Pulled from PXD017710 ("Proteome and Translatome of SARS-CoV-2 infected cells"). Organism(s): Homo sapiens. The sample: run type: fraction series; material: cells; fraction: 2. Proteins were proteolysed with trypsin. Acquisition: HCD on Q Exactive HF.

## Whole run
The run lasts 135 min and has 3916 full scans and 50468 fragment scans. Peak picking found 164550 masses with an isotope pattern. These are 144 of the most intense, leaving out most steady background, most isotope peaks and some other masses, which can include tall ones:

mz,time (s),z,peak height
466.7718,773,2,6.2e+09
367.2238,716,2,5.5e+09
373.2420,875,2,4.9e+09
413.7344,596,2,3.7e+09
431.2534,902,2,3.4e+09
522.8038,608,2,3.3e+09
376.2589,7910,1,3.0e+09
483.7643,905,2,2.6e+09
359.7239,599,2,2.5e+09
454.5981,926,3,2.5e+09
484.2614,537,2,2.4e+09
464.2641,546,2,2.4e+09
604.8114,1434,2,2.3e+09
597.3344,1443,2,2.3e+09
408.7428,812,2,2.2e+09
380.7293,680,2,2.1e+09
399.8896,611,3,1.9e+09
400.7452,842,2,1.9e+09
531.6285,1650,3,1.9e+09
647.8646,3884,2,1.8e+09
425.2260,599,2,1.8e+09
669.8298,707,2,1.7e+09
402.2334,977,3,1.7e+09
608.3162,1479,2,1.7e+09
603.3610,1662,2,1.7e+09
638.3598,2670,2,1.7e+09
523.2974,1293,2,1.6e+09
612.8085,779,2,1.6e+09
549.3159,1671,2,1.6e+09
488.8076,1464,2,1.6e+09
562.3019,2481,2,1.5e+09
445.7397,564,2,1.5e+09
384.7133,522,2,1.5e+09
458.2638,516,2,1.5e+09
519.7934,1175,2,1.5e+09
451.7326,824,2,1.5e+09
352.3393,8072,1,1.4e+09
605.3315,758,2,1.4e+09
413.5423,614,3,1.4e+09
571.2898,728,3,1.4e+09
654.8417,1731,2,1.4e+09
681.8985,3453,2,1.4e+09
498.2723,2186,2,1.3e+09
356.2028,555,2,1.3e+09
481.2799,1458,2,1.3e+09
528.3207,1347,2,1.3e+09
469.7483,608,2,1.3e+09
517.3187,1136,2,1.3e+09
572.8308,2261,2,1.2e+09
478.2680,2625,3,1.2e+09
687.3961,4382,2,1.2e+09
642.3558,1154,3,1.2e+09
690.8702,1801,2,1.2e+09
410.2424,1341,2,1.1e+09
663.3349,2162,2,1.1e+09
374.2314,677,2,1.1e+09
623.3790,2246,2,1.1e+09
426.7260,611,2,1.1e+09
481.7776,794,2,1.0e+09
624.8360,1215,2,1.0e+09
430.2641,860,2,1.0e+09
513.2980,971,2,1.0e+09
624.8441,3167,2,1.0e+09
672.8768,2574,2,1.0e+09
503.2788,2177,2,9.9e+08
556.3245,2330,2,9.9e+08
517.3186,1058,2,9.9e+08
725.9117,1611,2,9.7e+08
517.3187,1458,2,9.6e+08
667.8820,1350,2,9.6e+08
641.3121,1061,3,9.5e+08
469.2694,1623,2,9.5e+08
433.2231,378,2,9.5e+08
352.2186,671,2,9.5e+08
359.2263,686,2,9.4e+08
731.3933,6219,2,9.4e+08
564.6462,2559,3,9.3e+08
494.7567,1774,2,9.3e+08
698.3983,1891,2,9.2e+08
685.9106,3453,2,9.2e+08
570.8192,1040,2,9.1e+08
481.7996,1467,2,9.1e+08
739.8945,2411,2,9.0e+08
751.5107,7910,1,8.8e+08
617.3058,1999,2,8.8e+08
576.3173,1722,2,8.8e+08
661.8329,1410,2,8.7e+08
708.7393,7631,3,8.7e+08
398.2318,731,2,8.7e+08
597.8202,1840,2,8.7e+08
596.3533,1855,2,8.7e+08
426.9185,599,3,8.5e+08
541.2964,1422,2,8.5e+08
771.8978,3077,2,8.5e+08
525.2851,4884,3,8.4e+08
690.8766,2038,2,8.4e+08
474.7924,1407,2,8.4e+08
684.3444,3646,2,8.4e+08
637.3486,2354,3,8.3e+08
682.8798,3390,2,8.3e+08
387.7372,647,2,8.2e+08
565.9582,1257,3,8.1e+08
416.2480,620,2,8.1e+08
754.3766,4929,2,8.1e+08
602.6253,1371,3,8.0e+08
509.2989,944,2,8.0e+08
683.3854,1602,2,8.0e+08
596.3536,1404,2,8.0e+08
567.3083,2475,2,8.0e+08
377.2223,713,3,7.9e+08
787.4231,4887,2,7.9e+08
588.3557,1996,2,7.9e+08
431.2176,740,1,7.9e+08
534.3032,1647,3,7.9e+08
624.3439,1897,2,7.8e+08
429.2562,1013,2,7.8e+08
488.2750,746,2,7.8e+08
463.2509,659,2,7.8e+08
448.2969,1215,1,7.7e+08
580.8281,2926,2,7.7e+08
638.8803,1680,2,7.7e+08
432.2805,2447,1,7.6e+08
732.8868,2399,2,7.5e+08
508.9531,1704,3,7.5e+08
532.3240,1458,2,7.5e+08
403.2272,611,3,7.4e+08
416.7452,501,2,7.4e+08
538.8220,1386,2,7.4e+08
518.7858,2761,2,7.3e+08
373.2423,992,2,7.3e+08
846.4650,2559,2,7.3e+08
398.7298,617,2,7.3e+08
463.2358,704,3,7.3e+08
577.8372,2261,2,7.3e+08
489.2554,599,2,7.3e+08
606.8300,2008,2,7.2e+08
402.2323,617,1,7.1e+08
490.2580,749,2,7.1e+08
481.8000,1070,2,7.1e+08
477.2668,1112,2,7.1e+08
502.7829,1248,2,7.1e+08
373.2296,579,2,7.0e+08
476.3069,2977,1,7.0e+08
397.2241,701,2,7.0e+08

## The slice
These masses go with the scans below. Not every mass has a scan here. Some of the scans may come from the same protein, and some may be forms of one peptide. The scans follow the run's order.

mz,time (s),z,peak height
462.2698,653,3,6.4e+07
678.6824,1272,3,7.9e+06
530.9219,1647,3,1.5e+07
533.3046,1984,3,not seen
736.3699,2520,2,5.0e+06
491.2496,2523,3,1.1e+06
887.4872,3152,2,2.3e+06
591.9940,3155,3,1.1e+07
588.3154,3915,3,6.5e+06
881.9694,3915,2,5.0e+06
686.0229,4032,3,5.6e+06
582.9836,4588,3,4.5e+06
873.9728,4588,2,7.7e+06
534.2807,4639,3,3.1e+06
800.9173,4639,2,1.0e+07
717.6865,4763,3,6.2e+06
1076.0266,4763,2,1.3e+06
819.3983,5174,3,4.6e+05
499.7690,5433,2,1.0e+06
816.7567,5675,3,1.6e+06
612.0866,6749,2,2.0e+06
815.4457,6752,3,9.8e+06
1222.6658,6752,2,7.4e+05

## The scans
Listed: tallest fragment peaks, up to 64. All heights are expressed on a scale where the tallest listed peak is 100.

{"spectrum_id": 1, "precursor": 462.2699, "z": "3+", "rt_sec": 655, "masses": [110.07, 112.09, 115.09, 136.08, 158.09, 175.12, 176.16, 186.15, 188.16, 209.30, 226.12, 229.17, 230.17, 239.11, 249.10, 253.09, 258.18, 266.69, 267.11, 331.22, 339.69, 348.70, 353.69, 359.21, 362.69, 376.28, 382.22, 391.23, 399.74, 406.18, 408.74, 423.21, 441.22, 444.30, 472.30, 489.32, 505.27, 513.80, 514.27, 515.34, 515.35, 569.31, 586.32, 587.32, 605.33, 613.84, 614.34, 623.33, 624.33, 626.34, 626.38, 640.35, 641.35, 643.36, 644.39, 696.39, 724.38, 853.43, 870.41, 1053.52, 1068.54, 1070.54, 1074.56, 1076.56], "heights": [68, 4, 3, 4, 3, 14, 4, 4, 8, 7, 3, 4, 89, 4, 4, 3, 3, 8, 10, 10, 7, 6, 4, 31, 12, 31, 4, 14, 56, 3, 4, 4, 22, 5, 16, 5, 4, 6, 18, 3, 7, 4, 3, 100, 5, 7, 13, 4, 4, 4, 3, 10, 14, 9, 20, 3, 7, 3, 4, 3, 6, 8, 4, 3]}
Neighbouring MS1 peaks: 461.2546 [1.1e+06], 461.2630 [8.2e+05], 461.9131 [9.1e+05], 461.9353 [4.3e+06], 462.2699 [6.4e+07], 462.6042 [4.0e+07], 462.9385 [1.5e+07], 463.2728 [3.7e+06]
Annotated peaks:
376.28,y1 +K[TMT6plex]
266.69,y2++ +R
399.74,y4++ +HE
513.80,y6++ +LD
359.21,b1 +[TMT6plex]-E
472.30,b2 +L
587.32,b3 +D
724.38,b4 +H
362.69,b4++
853.43,b5 +E
505.27,b6++ +R
515.35,y2-NH3
258.18,y2-NH3++
644.39,y3-NH3
391.23,y4-NH3++
569.31,b3-H2O
353.69,b4-H2O++
444.30,a2
696.39,a4
239.11,int(HE-CO)
249.10,int(HE-H2O)
253.09,int(DH)
267.11,int(HE)
423.21,int(HER)
110.07,Imm-H
112.09,Imm-R-NH3
230.17,whole tag
Best candidate: [TMT6plex]-ELDHERK[TMT6plex] (very strong, 98%)
Protein: Isoform 5 of Tropomyosin alpha-1 chain (TPM1, P09493-5)

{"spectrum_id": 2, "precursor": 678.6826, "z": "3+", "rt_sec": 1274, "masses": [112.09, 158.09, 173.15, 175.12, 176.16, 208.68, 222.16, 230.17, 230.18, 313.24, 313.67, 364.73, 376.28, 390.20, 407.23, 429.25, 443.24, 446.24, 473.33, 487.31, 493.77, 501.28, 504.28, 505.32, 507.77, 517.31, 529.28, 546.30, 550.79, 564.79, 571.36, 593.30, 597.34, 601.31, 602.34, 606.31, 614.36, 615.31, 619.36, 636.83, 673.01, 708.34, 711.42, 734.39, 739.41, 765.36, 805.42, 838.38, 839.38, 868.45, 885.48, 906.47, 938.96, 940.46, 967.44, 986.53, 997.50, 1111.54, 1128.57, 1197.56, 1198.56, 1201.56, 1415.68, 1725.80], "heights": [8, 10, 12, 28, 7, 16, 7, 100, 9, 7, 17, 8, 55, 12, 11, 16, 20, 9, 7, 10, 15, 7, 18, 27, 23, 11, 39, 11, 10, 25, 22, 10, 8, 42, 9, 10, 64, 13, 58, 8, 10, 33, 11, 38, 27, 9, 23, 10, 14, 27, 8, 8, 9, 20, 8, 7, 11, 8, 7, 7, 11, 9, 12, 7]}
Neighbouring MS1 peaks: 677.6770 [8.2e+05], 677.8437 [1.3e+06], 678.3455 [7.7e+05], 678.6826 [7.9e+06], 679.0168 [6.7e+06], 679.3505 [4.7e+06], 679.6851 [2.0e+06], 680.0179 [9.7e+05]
Annotated peaks:
376.28,y1 +K[TMT6plex]
505.32,y2 +E
619.36,y3 +N
734.39,y4 +D
805.42,y5 +A
906.47,y6 +T
390.20,b1 +[TMT6plex]-C[Carbamidomethyl]
546.30,b2 +R
885.48,b5 +PLE
443.24,b5++
507.77,b6++ +E
1128.57,b7 +N
564.79,b7++
615.31,b8++ +T
1415.68,b10 +AD
708.34,b10++
765.36,b11++ +N
487.31,y2-H2O
602.34,y3-NH3
529.28,b2-NH3
313.67,b3-NH3++
739.41,b4-NH3
868.45,b5-NH3
997.50,b6-NH3
1111.54,b7-NH3
606.31,b8-H2O++
673.01,prec-NH3+++
112.09,Imm-R-NH3
230.17,whole tag
Best candidate: [TMT6plex]-C[Carbamidomethyl]RPLEENTADNEK[TMT6plex] (very strong, 99%)
Protein: E3 SUMO-protein ligase RanBP2 (RANBP2, P49792)

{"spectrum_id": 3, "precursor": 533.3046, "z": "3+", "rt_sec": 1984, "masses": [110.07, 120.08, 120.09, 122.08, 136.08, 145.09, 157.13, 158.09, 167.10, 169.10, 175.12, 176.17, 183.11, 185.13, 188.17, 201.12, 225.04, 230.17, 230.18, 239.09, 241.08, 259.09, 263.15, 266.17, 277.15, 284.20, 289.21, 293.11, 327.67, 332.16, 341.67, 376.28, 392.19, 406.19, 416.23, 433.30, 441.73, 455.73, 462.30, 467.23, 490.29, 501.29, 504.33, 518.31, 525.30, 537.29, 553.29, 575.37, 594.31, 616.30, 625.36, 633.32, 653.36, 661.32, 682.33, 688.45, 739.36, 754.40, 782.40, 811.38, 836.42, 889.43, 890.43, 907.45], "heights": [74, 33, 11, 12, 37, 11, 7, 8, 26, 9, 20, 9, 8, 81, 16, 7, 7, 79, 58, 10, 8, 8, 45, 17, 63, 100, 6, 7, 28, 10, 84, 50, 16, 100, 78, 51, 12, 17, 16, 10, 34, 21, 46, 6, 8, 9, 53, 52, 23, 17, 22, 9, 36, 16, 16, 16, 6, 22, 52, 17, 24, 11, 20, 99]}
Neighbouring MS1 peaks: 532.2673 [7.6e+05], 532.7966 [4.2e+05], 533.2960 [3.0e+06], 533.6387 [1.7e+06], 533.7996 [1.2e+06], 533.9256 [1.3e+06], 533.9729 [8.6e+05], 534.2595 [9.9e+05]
Annotated peaks:
376.28,y1 +K[TMT6plex]
433.30,y2 +G
504.33,y3 +A
575.37,y4 +A
688.45,y5 +L
416.23,b2 +[TMT6plex]-AN[Deamidated]
553.29,b3 +H
277.15,b3++
682.33,b4 +E
341.67,b4++
811.38,b5 +E
406.19,b5++
455.73,b6++ +V
525.30,a3
284.20,int(VLA)
110.07,Imm-H
230.17,whole tag
Best candidate: [TMT6plex]-AN[Deamidated]HEEVLAAGK[TMT6plex] (very strong, 98%)
Protein: Purine nucleoside phosphorylase (PNP, P00491)

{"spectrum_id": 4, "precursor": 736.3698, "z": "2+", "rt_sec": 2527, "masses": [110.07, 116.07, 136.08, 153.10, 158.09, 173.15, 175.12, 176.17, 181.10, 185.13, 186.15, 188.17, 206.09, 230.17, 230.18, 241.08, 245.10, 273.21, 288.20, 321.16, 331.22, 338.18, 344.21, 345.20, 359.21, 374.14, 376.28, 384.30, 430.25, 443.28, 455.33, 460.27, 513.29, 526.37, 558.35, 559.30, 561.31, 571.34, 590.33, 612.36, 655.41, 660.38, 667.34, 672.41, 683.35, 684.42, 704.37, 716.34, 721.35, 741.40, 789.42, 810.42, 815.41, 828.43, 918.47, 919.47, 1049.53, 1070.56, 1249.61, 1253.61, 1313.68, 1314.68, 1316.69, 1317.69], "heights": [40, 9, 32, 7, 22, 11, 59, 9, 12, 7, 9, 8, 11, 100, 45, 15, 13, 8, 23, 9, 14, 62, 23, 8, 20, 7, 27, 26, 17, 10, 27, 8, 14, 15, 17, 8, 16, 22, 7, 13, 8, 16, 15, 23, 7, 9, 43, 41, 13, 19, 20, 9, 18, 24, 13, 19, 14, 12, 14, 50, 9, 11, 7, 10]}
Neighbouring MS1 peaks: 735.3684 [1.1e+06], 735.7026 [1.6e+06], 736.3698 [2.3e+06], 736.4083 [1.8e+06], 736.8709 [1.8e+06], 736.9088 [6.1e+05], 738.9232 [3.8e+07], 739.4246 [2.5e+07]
Annotated peaks:
175.12,y1 +R
338.18,y2 +Y
667.34,y5 +SIE
359.21,b1 +[TMT6plex]-E
430.25,b2 +A
158.09,y1-NH3
321.16,y2-NH3
1049.53,y9-CH4SO
513.29,b3-CH4SO
612.36,b4-CH4SO
741.40,b5-CH4SO
828.43,b6-CH4SO
1070.56,b8-CH4SO
331.22,a1
704.37,prec-CH4SO++
136.08,Imm-Y
230.17,whole tag
Best candidate: [TMT6plex]-EAM[Oxidation]VESIEYR (very strong, 99%)
Protein: Cytosolic phospholipase A2 (PLA2G4A, P47712)

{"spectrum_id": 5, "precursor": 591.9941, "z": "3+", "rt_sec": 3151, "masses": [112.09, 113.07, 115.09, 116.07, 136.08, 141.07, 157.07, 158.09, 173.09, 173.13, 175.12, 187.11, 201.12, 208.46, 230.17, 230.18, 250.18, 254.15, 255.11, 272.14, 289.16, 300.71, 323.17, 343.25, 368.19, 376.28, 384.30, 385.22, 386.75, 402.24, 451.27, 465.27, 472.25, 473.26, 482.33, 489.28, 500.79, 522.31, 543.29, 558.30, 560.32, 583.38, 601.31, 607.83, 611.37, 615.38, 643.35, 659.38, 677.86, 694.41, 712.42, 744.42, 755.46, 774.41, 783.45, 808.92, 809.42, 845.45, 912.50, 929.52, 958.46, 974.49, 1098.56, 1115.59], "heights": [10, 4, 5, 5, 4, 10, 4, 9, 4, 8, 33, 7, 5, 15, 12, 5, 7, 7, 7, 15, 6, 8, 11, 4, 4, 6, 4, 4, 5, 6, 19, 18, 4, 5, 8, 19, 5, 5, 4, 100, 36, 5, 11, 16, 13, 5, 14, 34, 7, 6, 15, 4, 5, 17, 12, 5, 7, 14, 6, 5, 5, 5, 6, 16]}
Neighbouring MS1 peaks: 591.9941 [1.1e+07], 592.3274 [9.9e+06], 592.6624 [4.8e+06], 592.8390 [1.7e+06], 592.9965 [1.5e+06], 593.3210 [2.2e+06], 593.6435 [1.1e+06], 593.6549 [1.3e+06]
Annotated peaks:
175.12,y1 +R
289.16,y2 +N
402.24,y3 +L
489.28,y4 +S
560.32,y5 +A
659.38,y6 +V
774.41,y7 +D
845.45,y8 +A
974.49,y9 +E
343.25,b1 +[TMT6plex]-L
250.18,b2++ +R
929.52,b6
465.27,b6++
500.79,b7++ +A
1115.59,b8 +D
558.30,b8++
607.83,b9++ +V
643.35,b10++ +A
158.09,y1-NH3
272.14,y2-NH3
385.22,y3-NH3
472.25,y4-NH3
543.29,y5-NH3
482.33,b2-NH3
611.37,b3-NH3
712.42,b4-NH3
783.45,b5-NH3
912.50,b6-NH3
1098.56,b8-NH3
677.86,b11-H2O++
173.09,int(TA)
173.13,int(SL-CO)
201.12,int(SL)
112.09,Imm-R-NH3
230.17,whole tag
Best candidate: [TMT6plex]-LRETAEADVASLNR (very strong, 99%)
Protein: Isoform 5 of Tropomyosin alpha-1 chain (TPM1, P09493-5) (or a close relative)

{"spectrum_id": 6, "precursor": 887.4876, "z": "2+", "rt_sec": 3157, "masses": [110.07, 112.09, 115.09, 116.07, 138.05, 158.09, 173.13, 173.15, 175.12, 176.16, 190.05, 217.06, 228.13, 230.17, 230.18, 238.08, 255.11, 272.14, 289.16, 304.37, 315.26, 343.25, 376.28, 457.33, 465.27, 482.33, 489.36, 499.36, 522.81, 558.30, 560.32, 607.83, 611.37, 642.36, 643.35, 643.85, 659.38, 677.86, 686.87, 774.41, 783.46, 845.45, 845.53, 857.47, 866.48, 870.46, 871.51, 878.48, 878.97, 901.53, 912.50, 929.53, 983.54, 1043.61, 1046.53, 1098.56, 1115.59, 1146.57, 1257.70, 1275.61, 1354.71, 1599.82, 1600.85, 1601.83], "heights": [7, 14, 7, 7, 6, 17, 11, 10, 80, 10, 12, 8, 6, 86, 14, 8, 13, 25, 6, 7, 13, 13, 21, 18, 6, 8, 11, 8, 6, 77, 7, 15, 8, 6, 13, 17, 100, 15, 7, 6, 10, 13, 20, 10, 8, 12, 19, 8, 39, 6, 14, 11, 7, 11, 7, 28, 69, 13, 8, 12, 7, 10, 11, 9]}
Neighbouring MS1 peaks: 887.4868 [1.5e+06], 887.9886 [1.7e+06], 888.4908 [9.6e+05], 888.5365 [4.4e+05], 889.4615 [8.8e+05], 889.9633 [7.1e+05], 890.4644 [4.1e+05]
The same neutral mass as scan 5, in a different charge state and at about the same time. Recurring here: that scan's b9++, b10++, y1, y2, y5, y6, y7 and y8.
Annotated peaks:
175.12,y1 +R
289.16,y2 +N
560.32,y5 +ASL
659.38,y6 +V
774.41,y7 +D
845.45,y8 +A
1146.57,y11 +TAE
1275.61,y12 +E
343.25,b1 +[TMT6plex]-L
499.36,b2 +R
929.53,b6
1115.59,b8 +AD
558.30,b8++
607.83,b9++ +V
643.35,b10++ +A
686.87,b11++ +S
158.09,y1-NH3
272.14,y2-NH3
642.36,y6-NH3
482.33,b2-NH3
611.37,b3-NH3
783.46,b5-NH3
912.50,b6-NH3
983.54,b7-NH3
1098.56,b8-NH3
1354.71,b11-H2O
677.86,b11-H2O++
315.26,a1
901.53,a6
878.48,prec-H2O++
878.97,prec-NH3++
228.13,int(LN)
112.09,Imm-R-NH3
230.17,whole tag
643.85,b10++ 13C
Best candidate: [TMT6plex]-LRETAEADVASLNR (very strong, 99%)
Protein: Isoform 5 of Tropomyosin alpha-1 chain (TPM1, P09493-5) (or a close relative)

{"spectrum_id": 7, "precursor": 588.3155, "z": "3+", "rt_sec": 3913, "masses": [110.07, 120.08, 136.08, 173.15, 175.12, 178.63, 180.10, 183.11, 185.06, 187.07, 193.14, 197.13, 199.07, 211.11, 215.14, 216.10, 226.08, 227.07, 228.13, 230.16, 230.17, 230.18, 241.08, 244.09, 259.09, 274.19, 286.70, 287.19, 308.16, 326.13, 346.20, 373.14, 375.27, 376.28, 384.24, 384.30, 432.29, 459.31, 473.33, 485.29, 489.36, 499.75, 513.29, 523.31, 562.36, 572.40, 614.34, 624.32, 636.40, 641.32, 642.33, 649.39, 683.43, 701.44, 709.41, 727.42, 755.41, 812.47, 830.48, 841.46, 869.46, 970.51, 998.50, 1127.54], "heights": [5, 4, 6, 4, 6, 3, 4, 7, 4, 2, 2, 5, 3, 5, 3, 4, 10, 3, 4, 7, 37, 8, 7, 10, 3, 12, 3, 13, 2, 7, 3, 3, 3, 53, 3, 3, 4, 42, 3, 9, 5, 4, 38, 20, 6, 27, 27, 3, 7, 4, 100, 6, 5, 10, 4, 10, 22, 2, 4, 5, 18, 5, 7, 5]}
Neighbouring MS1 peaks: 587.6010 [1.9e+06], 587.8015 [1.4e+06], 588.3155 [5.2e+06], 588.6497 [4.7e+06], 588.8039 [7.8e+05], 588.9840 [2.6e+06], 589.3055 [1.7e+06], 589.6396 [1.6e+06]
Annotated peaks:
376.28,y1 +K[TMT6plex]
523.31,y2 +M[Oxidation]
636.40,y3 +L
287.19,b1 +[TMT6plex]-G
384.24,b2 +P
513.29,b3 +E
642.33,b4 +E
755.41,b5 +I
869.46,b6 +N
998.50,b7 +E
1127.54,b8 +E
459.31,y2-CH4SO
572.40,y3-CH4SO
701.44,y4-CH4SO
830.48,y5-CH4SO
624.32,b4-H2O
485.29,a3
614.34,a4
727.42,a5
841.46,a6
970.51,a7
216.10,int(NE-CO)
226.08,int(NE-H2O)
228.13,int(IN)
241.08,int(EE-H2O)
244.09,int(NE)
259.09,int(EE)
373.14,int(NEE)
230.17,whole tag
Best candidate: [TMT6plex]-GPEEINEELM[Oxidation]K[TMT6plex] (very strong, 99%)
Protein: Cytosolic phospholipase A2 (PLA2G4A, P47712)

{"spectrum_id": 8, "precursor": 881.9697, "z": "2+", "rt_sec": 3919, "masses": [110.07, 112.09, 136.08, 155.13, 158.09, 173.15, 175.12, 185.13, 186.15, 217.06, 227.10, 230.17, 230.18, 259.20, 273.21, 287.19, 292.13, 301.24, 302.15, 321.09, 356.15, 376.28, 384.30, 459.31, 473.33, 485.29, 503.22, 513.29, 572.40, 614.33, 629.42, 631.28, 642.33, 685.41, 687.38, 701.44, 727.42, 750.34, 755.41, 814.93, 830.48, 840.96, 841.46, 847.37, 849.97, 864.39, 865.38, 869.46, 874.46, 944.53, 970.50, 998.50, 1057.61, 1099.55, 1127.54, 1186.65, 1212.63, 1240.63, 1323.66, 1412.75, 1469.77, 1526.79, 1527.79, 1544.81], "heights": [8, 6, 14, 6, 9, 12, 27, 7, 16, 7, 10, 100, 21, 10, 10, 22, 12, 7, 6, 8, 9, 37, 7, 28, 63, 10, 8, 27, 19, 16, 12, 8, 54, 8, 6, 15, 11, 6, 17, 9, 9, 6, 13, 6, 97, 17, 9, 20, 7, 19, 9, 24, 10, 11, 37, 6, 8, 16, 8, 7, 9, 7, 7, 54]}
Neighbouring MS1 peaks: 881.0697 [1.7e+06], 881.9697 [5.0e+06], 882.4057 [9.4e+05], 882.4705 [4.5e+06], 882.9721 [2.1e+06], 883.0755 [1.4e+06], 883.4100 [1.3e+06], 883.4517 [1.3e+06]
The same neutral mass as scan 7, in a different charge state and at about the same time. Shared peaks include scan 7's b1, b3, b4, b5, b6, b7, b8 and y1.
Annotated peaks:
376.28,y1 +K[TMT6plex]
287.19,b1 +[TMT6plex]-G
513.29,b3 +PE
642.33,b4 +E
755.41,b5 +I
869.46,b6 +N
998.50,b7 +E
1127.54,b8 +E
1240.63,b9 +L
459.31,y2-CH4SO
572.40,y3-CH4SO
701.44,y4-CH4SO
830.48,y5-CH4SO
944.53,y6-CH4SO
1057.61,y7-CH4SO
1186.65,y8-CH4SO
1412.75,y10-CH4SO
1323.66,b10-CH4SO
259.20,a1
485.29,a3
614.33,a4
727.42,a5
841.46,a6
970.50,a7
1099.55,a8
1212.63,a9
849.97,prec-CH4SO++
356.15,int(PEE)
230.17,whole tag
Best candidate: [TMT6plex]-GPEEINEELM[Oxidation]K[TMT6plex] (very strong, 99%)
Protein: Cytosolic phospholipase A2 (PLA2G4A, P47712)

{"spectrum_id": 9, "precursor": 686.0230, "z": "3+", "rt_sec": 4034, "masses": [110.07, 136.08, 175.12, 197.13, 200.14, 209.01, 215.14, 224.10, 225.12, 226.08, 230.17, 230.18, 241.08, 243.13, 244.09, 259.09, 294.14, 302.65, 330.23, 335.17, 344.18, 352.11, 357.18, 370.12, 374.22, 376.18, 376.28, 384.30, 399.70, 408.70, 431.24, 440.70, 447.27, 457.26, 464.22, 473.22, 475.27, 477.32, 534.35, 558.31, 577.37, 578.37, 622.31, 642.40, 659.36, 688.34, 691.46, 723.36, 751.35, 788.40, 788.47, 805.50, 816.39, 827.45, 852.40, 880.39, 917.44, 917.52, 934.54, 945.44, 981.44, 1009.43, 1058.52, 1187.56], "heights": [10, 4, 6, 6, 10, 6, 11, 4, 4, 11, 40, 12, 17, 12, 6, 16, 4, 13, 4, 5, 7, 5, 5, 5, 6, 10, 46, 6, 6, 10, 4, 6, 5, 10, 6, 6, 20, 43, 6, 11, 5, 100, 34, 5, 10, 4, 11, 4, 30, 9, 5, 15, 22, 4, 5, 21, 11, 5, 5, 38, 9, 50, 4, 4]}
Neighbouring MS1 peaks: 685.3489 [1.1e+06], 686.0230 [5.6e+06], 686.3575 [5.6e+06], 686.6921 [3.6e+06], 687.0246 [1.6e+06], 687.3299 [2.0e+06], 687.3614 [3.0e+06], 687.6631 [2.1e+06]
Annotated peaks:
376.28,y1 +K[TMT6plex]
477.32,y2 +T
578.37,y3 +T
691.46,y4 +I
805.50,y5 +N
934.54,y6 +E
374.22,b2 +[TMT6plex]-GS
475.27,b3 +T
622.31,b4 +M[Oxidation]
751.35,b5 +E
880.39,b6 +E
1009.43,b7 +E
788.47,y5-NH3
917.52,y6-NH3
457.26,b3-H2O
558.31,b4-CH4SO
816.39,b6-CH4SO
945.44,b7-CH4SO
1058.52,b8-CH4SO
1187.56,b9-CH4SO
447.27,a3
723.36,a5
852.40,a6
981.44,a7
197.13,int(IT-H2O)
215.14,int(IT)
225.12,int(EL-H2O)
226.08,int(EN-H2O)
241.08,int(EE-H2O)
243.13,int(EL)
244.09,int(EN)
259.09,int(EE)
357.18,int(LEN)
230.17,whole tag
Best candidate: [TMT6plex]-GSTM[Oxidation]EEELENITTK[TMT6plex] (very strong, 99%)
Protein: Cytosolic phospholipase A2 (PLA2G4A, P47712)

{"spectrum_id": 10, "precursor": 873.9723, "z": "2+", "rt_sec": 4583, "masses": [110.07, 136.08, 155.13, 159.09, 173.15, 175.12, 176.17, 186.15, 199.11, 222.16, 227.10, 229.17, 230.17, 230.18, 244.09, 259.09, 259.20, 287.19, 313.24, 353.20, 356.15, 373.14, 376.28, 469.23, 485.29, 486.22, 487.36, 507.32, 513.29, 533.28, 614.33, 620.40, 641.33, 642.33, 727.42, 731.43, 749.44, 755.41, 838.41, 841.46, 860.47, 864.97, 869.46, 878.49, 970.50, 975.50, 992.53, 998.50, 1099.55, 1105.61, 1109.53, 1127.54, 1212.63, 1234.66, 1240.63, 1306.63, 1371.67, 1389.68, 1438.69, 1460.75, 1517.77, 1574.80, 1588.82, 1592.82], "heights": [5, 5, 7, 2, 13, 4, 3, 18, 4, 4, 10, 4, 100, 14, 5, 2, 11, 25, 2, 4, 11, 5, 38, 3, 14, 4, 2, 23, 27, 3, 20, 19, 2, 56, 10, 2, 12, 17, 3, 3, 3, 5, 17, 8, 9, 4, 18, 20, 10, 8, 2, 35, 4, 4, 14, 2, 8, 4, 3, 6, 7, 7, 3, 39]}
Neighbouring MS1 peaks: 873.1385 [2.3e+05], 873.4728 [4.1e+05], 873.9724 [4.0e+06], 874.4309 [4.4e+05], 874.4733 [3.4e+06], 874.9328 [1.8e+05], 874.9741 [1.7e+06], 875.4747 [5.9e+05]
Compared with scan 7, this peptide measures about 15.99 Da lighter. The peaks in common include scan 7's b1, b3, b4, b5, b6, b7, b8 and y1. Moved by the same mass: scan 7's y2 to 507.32, y3 to 620.40.
Annotated peaks:
376.28,y1 +K[TMT6plex]
507.32,y2 +M
620.40,y3 +L
749.44,y4 +E
878.49,y5 +E
992.53,y6 +N
1105.61,y7 +I
1234.66,y8 +E
1460.75,y10 +PE
287.19,b1 +[TMT6plex]-G
513.29,b3 +PE
642.33,b4 +E
755.41,b5 +I
869.46,b6 +N
998.50,b7 +E
1127.54,b8 +E
1240.63,b9 +L
1371.67,b10 +M
731.43,y4-H2O
860.47,y5-H2O
975.50,y6-NH3
1109.53,b8-H2O
259.20,a1
485.29,a3
614.33,a4
727.42,a5
841.46,a6
970.50,a7
1099.55,a8
1212.63,a9
864.97,prec-H2O++
199.11,int(PE-CO)
227.10,int(PE)
244.09,int(NE)
259.09,int(EE)
356.15,int(PEE)
373.14,int(NEE)
469.23,int(PEEI)
486.22,int(EEIN)
230.17,whole tag
Best candidate: [TMT6plex]-GPEEINEELMK[TMT6plex] (very strong, 99%)
Protein: Cytosolic phospholipase A2 (PLA2G4A, P47712)

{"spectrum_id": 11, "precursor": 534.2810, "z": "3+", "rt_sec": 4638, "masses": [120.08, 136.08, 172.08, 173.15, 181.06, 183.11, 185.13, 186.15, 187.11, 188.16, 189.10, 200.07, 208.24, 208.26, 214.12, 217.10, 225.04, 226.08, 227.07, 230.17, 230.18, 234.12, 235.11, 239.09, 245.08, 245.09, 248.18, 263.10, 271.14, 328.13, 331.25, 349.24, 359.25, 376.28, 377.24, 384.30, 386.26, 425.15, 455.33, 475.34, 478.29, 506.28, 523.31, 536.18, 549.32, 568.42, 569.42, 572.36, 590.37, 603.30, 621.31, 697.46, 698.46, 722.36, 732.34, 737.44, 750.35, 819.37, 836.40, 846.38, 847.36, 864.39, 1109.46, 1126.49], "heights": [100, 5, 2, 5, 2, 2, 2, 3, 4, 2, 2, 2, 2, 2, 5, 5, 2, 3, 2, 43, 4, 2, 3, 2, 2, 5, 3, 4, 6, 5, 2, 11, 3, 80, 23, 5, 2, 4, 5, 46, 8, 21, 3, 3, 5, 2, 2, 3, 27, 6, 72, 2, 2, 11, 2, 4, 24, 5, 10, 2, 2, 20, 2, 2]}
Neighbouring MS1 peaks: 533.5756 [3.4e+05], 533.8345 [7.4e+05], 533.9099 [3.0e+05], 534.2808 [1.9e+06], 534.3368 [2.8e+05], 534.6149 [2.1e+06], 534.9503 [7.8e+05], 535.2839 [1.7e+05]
Annotated peaks:
376.28,y1 +K[TMT6plex]
475.34,y2 +V
590.37,y3 +D
737.44,y4 +F
377.24,b1 +[TMT6plex]-F
506.28,b2 +E
621.31,b3 +D
750.35,b4 +E
864.39,b5 +N
1126.49,b7 +FD
359.25,y1-NH3
572.36,y3-H2O
603.30,b3-H2O
732.34,b4-H2O
846.38,b5-H2O
847.36,b5-NH3
1109.46,b7-NH3
349.24,a1
478.29,a2
722.36,a4
836.40,a5
227.07,int(ED-H2O)
235.11,int(FD-CO)
245.08,int(ED)
263.10,int(FD)
120.08,Imm-F
230.17,whole tag
Best candidate: [TMT6plex]-FEDENFDVK[TMT6plex] (very strong, 99%)
Protein: E3 SUMO-protein ligase RanBP2 (RANBP2, P49792)

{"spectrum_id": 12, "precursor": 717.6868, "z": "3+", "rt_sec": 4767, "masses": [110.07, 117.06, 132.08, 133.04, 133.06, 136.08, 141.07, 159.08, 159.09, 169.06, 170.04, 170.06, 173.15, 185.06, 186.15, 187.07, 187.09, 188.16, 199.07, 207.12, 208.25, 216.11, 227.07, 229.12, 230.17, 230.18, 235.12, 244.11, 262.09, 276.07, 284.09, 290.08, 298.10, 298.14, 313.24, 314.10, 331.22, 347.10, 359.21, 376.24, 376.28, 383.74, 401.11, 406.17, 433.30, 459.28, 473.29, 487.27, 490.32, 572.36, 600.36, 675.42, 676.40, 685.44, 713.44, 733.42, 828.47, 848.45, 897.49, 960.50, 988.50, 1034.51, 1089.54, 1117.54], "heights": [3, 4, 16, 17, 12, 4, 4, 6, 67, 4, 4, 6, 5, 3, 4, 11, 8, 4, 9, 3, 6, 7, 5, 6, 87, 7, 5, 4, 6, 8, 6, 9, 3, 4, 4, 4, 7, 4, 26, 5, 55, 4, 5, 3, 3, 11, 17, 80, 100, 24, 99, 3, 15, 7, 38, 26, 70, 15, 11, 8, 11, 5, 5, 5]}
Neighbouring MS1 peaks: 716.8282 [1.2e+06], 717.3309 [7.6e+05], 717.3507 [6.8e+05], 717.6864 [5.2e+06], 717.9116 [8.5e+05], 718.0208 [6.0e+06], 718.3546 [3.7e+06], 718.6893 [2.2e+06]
Annotated peaks:
376.28,y1 +K[TMT6plex]
490.32,y2 +N
676.40,y3 +W
733.42,y4 +G
848.45,y5 +D
1034.51,y7 +GE
359.21,b1 +[TMT6plex]-E
487.27,b2 +Q
600.36,b3 +L
713.44,b4 +L
828.47,b5 +D
988.50,b6 +C[Carbamidomethyl]
1117.54,b7 +E
473.29,y2-NH3
331.22,a1
459.28,a2
572.36,a3
685.44,a4
960.50,a6
1089.54,a7
159.08,int(EG-CO)
169.06,int(EG-H2O)
187.07,int(EG)
216.11,int(GW-CO)
229.12,int(LD)
244.11,int(GW)
262.09,int(C[Carbamidomethyl]E-CO)
276.07,int(DC[Carbamidomethyl])
290.08,int(C[Carbamidomethyl]E)
347.10,int(C[Carbamidomethyl]EG)
133.04,Imm-C(cam)
159.09,Imm-W
230.17,whole tag
Best candidate: [TMT6plex]-EQLLDC[Carbamidomethyl]EGEDGWNK[TMT6plex] (very strong, 99%)
Protein: E3 SUMO-protein ligase RanBP2 (RANBP2, P49792) (or a close relative)

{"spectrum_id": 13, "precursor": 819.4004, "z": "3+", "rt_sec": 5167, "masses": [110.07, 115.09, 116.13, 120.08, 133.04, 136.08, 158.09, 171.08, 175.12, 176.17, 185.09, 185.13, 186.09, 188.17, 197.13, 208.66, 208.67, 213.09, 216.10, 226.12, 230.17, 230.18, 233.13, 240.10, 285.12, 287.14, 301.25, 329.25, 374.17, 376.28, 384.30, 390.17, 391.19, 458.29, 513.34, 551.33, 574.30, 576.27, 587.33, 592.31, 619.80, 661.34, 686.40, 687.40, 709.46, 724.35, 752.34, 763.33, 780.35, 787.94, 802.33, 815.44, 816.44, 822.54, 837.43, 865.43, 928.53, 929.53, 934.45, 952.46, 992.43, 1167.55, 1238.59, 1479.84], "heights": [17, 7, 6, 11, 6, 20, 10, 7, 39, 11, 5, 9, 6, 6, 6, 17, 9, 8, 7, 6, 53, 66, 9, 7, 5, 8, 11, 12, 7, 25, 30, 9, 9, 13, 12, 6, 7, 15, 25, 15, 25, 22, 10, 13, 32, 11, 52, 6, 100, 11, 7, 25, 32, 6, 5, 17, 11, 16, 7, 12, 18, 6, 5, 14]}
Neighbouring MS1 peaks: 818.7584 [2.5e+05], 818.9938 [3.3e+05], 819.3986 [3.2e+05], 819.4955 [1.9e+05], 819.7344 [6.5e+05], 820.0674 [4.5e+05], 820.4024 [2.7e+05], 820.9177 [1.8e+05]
Annotated peaks:
175.12,y1 +R
391.19,y3 +SE
780.35,y6 +PYE
992.43,y8 +PD
592.31,b4
752.34,b5 +C[Carbamidomethyl]
865.43,b6 +I
952.46,b7 +S
1167.55,b9 +TN
1238.59,b10 +A
158.09,y1-NH3
287.14,y2-NH3
374.17,y3-NH3
763.33,y6-NH3
574.30,b4-H2O
934.45,b7-H2O
724.35,a5
837.43,a6
390.17,int(PYE)
133.04,Imm-C(cam)
136.08,Imm-Y
230.17,whole tag
Best candidate: [TMT6plex]-STSSC[Carbamidomethyl]ISTNALLPDPYESER (very strong, 99%)
Protein: Histone-lysine N-methyltransferase SETD7 (SETD7, Q8WTS6)

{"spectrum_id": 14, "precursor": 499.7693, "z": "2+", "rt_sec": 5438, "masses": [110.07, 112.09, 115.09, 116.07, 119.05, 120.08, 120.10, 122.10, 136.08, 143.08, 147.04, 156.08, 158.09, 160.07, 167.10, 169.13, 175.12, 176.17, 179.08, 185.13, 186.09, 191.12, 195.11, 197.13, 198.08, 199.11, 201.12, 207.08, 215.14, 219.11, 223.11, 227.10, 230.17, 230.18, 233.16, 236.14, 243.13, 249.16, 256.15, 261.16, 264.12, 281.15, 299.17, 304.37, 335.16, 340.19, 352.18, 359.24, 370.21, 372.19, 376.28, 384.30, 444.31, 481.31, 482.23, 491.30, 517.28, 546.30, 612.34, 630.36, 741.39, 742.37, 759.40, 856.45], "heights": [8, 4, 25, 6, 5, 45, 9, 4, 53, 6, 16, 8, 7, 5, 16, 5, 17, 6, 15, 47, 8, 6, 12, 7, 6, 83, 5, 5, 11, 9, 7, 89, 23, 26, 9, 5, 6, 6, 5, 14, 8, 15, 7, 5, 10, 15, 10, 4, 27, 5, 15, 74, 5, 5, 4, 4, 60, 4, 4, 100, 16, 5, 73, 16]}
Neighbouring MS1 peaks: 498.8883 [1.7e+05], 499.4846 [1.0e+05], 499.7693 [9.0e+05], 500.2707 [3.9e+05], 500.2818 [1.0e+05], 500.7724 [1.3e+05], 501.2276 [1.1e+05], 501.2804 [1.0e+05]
Annotated peaks: nothing assigned
Best candidate: none found

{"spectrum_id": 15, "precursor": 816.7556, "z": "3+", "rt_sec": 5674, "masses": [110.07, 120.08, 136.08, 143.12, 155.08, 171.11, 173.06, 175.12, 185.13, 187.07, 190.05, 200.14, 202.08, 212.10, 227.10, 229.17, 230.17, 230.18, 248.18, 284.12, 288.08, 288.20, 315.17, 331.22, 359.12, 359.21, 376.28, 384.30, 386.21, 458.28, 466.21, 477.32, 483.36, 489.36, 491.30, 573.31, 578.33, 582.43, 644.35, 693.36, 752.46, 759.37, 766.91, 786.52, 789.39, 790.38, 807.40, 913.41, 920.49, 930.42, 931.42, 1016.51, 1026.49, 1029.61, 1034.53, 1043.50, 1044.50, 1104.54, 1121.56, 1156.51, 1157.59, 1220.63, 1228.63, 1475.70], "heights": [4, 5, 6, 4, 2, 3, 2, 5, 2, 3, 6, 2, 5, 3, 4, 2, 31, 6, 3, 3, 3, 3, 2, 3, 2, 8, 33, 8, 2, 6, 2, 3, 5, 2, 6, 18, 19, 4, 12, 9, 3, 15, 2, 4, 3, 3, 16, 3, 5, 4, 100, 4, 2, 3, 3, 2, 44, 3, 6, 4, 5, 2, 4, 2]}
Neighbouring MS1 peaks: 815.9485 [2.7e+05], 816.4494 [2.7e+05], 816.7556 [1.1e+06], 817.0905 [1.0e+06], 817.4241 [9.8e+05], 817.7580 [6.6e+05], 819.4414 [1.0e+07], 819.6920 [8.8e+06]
Annotated peaks:
376.28,y1 +K[TMT6plex]
491.30,y2 +D
578.33,y3 +S
693.36,y4 +D
807.40,y5 +N
920.49,y6 +L
1034.53,y7 +N
1121.56,y8 +S
1220.63,y9 +V
359.21,b1 +[TMT6plex]-E
458.28,b2 +V
573.31,b3 +D
644.35,b4 +A
759.37,b5 +D
931.42,b7 +GD
1044.50,b8 +L
1157.59,b9 +I
1228.63,b10 +A
789.39,y5-H2O
790.38,y5-NH3
1104.54,y8-NH3
913.41,b7-H2O
1026.49,b8-H2O
331.22,a1
1016.51,a8
143.12,int(AV-CO)
171.11,int(AV)
173.06,int(DG)
185.13,int(IA)
187.07,int(DA)
202.08,int(SN)
288.08,int(DGD)
315.17,int(SNL)
359.12,int(DADG)
230.17,whole tag
Best candidate: [TMT6plex]-EVDADGDLIAVSNLNDSDK[TMT6plex] (very strong, 99%)
Protein: Gasdermin-E (GSDME, O60443)

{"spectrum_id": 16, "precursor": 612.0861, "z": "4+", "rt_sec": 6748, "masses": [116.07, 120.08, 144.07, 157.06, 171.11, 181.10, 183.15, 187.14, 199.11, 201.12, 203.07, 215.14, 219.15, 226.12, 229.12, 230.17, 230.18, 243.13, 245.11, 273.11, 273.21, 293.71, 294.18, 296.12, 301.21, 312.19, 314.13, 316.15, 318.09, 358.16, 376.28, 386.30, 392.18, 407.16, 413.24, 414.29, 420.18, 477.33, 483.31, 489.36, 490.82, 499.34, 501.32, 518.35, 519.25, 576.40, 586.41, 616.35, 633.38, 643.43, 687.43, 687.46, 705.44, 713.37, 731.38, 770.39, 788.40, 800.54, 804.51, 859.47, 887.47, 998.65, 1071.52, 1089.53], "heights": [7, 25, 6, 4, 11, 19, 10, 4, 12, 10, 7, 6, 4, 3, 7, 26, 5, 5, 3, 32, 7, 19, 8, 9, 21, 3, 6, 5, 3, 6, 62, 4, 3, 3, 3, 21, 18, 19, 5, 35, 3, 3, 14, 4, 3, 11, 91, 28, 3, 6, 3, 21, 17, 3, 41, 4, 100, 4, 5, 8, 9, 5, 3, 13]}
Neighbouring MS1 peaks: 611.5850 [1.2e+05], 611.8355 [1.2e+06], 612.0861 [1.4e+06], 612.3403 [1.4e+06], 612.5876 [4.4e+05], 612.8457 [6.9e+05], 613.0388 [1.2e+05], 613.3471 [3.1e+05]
Annotated peaks:
376.28,y1 +K[TMT6plex]
489.36,y2 +L
586.41,y3 +P
293.71,y3++
687.46,y4 +T
800.54,y5 +L
998.65,y7 +PT
301.21,b1 +[TMT6plex]-A
414.29,b2 +L
501.32,b3 +S
616.35,b4 +D
731.38,b5 +D
788.40,b6 +G
887.47,b7 +V
1089.53,b9 +SD
490.82,y7-H2O++
483.31,b3-H2O
713.37,b5-H2O
770.39,b6-H2O
1071.52,b9-H2O
273.21,a1
386.30,a2
859.47,a7
171.11,int(PT-CO)
181.10,int(PT-H2O)
187.14,int(TL-CO)
199.11,int(PT)
201.12,int(LS)
203.07,int(SD)
215.14,int(TL)
229.12,int(DL)
243.13,int(LE)
294.18,int(PTL-H2O)
296.12,int(DPT-H2O)
312.19,int(PTL)
314.13,int(DPT)
316.15,int(LSD)
318.09,int(SDD)
358.16,int(DLE)
413.24,int(PTLT)
230.17,whole tag
Best candidate: [TMT6plex]-ALSDDGVSDLEDPTLTPLK[TMT6plex] picked at isotope +1 (very strong, 99%)
Protein: Gasdermin-E (GSDME, O60443)

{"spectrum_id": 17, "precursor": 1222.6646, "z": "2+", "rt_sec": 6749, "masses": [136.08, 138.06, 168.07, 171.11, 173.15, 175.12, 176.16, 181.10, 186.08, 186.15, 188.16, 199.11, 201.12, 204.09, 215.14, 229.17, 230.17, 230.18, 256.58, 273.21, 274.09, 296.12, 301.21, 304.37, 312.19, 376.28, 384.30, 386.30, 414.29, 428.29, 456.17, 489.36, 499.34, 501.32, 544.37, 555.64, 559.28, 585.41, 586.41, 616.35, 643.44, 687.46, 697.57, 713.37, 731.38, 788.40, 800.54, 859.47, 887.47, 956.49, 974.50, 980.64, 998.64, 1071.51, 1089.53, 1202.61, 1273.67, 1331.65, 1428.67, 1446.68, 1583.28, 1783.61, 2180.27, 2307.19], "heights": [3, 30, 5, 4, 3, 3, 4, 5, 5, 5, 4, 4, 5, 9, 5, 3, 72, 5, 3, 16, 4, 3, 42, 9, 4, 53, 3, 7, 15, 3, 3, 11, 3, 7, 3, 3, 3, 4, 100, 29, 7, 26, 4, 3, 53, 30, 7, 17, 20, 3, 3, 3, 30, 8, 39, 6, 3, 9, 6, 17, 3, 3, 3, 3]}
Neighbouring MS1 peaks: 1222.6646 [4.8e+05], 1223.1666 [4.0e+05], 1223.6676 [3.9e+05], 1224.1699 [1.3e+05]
Annotated peaks:
376.28,y1 +K[TMT6plex]
489.36,y2 +L
586.41,y3 +P
687.46,y4 +T
800.54,y5 +L
998.64,y7 +PT
301.21,b1 +[TMT6plex]-A
414.29,b2 +L
501.32,b3 +S
616.35,b4 +D
731.38,b5 +D
788.40,b6 +G
887.47,b7 +V
974.50,b8 +S
1089.53,b9 +D
1202.61,b10 +L
1331.65,b11 +E
1446.68,b12 +D
980.64,y7-H2O
713.37,b5-H2O
956.49,b8-H2O
1071.51,b9-H2O
1428.67,b12-H2O
273.21,a1
386.30,a2
859.47,a7
171.11,int(PT-CO)
181.10,int(PT-H2O)
199.11,int(PT)
201.12,int(LS)
215.14,int(TL)
312.19,int(PTL)
230.17,whole tag
Best candidate: [TMT6plex]-ALSDDGVSDLEDPTLTPLK[TMT6plex] (very strong, 99%)
Protein: Gasdermin-E (GSDME, O60443)

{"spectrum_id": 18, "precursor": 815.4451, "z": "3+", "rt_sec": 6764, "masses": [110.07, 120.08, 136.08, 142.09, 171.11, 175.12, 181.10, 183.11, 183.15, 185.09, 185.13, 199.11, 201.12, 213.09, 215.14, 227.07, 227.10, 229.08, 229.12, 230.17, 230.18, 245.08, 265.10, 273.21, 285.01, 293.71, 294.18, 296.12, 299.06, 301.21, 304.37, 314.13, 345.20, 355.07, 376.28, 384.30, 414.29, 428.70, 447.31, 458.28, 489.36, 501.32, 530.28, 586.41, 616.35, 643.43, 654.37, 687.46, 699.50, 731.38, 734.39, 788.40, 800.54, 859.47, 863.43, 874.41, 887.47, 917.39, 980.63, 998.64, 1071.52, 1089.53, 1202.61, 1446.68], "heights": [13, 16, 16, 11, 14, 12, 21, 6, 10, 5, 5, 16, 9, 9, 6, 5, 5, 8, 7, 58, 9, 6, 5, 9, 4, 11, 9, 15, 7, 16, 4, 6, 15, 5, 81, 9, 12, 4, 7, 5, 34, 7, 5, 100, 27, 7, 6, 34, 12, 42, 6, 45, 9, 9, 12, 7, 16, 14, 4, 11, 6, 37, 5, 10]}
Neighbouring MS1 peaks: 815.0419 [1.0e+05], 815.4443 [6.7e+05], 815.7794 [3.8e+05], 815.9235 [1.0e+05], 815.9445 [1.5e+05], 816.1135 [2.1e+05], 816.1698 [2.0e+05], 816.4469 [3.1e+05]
Same neutral mass as scan 17, in a different charge state and at about the same time. Recurring here: scan 17's b10, b12, y1, y2, y3, y4, y5 and y7.
Annotated peaks:
376.28,y1 +K[TMT6plex]
489.36,y2 +L
586.41,y3 +P
293.71,y3++
687.46,y4 +T
800.54,y5 +L
998.64,y7 +PT
301.21,b1 +[TMT6plex]-A
414.29,b2 +L
501.32,b3 +S
616.35,b4 +D
731.38,b5 +D
788.40,b6 +G
887.47,b7 +V
1089.53,b9 +SD
1202.61,b10 +L
1446.68,b12 +ED
980.63,y7-H2O
1071.52,b9-H2O
273.21,a1
859.47,a7
171.11,int(PT-CO)
181.10,int(PT-H2O)
183.11,int(LS-H2O)
185.09,int(DP-CO)
199.11,int(PT)
201.12,int(LS)
213.09,int(DP)
215.14,int(TL)
227.07,int(ED-H2O)
229.12,int(DL)
245.08,int(ED)
296.12,int(DPT-H2O)
314.13,int(DPT)
230.17,whole tag
Best candidate: [TMT6plex]-ALSDDGVSDLEDPTLTPLK[TMT6plex] (very strong, 99%)
Protein: Gasdermin-E (GSDME, O60443)

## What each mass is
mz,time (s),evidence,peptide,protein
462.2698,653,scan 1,[TMT6plex]-ELDHERK[TMT6plex],TPM1
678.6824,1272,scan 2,[TMT6plex]-C[Carbamidomethyl]RPLEENTADNEK[TMT6plex],RANBP2
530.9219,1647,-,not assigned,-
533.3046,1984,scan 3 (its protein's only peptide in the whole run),[TMT6plex]-AN[Deamidated]HEEVLAAGK[TMT6plex],PNP (rests on one peptide)
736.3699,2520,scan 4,[TMT6plex]-EAM[Oxidation]VESIEYR,PLA2G4A
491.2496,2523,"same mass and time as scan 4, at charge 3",[TMT6plex]-EAM[Oxidation]VESIEYR,PLA2G4A
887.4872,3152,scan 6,[TMT6plex]-LRETAEADVASLNR,TPM1 (or a close relative)
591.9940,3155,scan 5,[TMT6plex]-LRETAEADVASLNR,TPM1 (or a close relative)
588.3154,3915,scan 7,[TMT6plex]-GPEEINEELM[Oxidation]K[TMT6plex],PLA2G4A
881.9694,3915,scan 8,[TMT6plex]-GPEEINEELM[Oxidation]K[TMT6plex],PLA2G4A
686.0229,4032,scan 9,[TMT6plex]-GSTM[Oxidation]EEELENITTK[TMT6plex],PLA2G4A
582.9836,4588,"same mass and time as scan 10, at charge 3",[TMT6plex]-GPEEINEELMK[TMT6plex],PLA2G4A
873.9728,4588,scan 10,[TMT6plex]-GPEEINEELMK[TMT6plex],PLA2G4A
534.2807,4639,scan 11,[TMT6plex]-FEDENFDVK[TMT6plex],RANBP2
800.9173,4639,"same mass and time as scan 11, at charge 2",[TMT6plex]-FEDENFDVK[TMT6plex],RANBP2
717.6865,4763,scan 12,[TMT6plex]-EQLLDC[Carbamidomethyl]EGEDGWNK[TMT6plex],RANBP2 (or a close relative)
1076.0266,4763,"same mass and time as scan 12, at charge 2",[TMT6plex]-EQLLDC[Carbamidomethyl]EGEDGWNK[TMT6plex],RANBP2 (or a close relative)
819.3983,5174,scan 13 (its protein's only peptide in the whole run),[TMT6plex]-STSSC[Carbamidomethyl]ISTNALLPDPYESER,SETD7 (rests on one peptide)
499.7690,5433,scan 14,not assigned,-
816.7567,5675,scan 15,[TMT6plex]-EVDADGDLIAVSNLNDSDK[TMT6plex],GSDME
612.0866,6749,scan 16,[TMT6plex]-ALSDDGVSDLEDPTLTPLK[TMT6plex] picked at isotope +1,GSDME
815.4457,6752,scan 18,[TMT6plex]-ALSDDGVSDLEDPTLTPLK[TMT6plex],GSDME
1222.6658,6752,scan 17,[TMT6plex]-ALSDDGVSDLEDPTLTPLK[TMT6plex],GSDME

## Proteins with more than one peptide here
- Scans 1, 5 and 6: 2 peptides of Isoform 5 of Tropomyosin alpha-1 chain (TPM1, P09493-5). These scans cover residues 34-54 of its 245 residues. 1 of the peptides could also come from a close relative.
- Scans 2, 11 and 12: 3 peptides of E3 SUMO-protein ligase RanBP2 (RANBP2, P49792). These scans cover residues 136-149, 2696-2708 and 3143-3151 of its 3224 residues. 1 of the peptides could also come from a close relative.
- Scans 4, 7, 8, 9 and 10: 3 peptides of Cytosolic phospholipase A2 (PLA2G4A, P47712). These scans cover residues 247-257, 414-427 and 710-719 of its 749 residues.
- Scans 15, 16, 17 and 18: 2 peptides of Gasdermin-E (GSDME, O60443). These scans cover residues 12-30 and 422-440 of its 496 residues.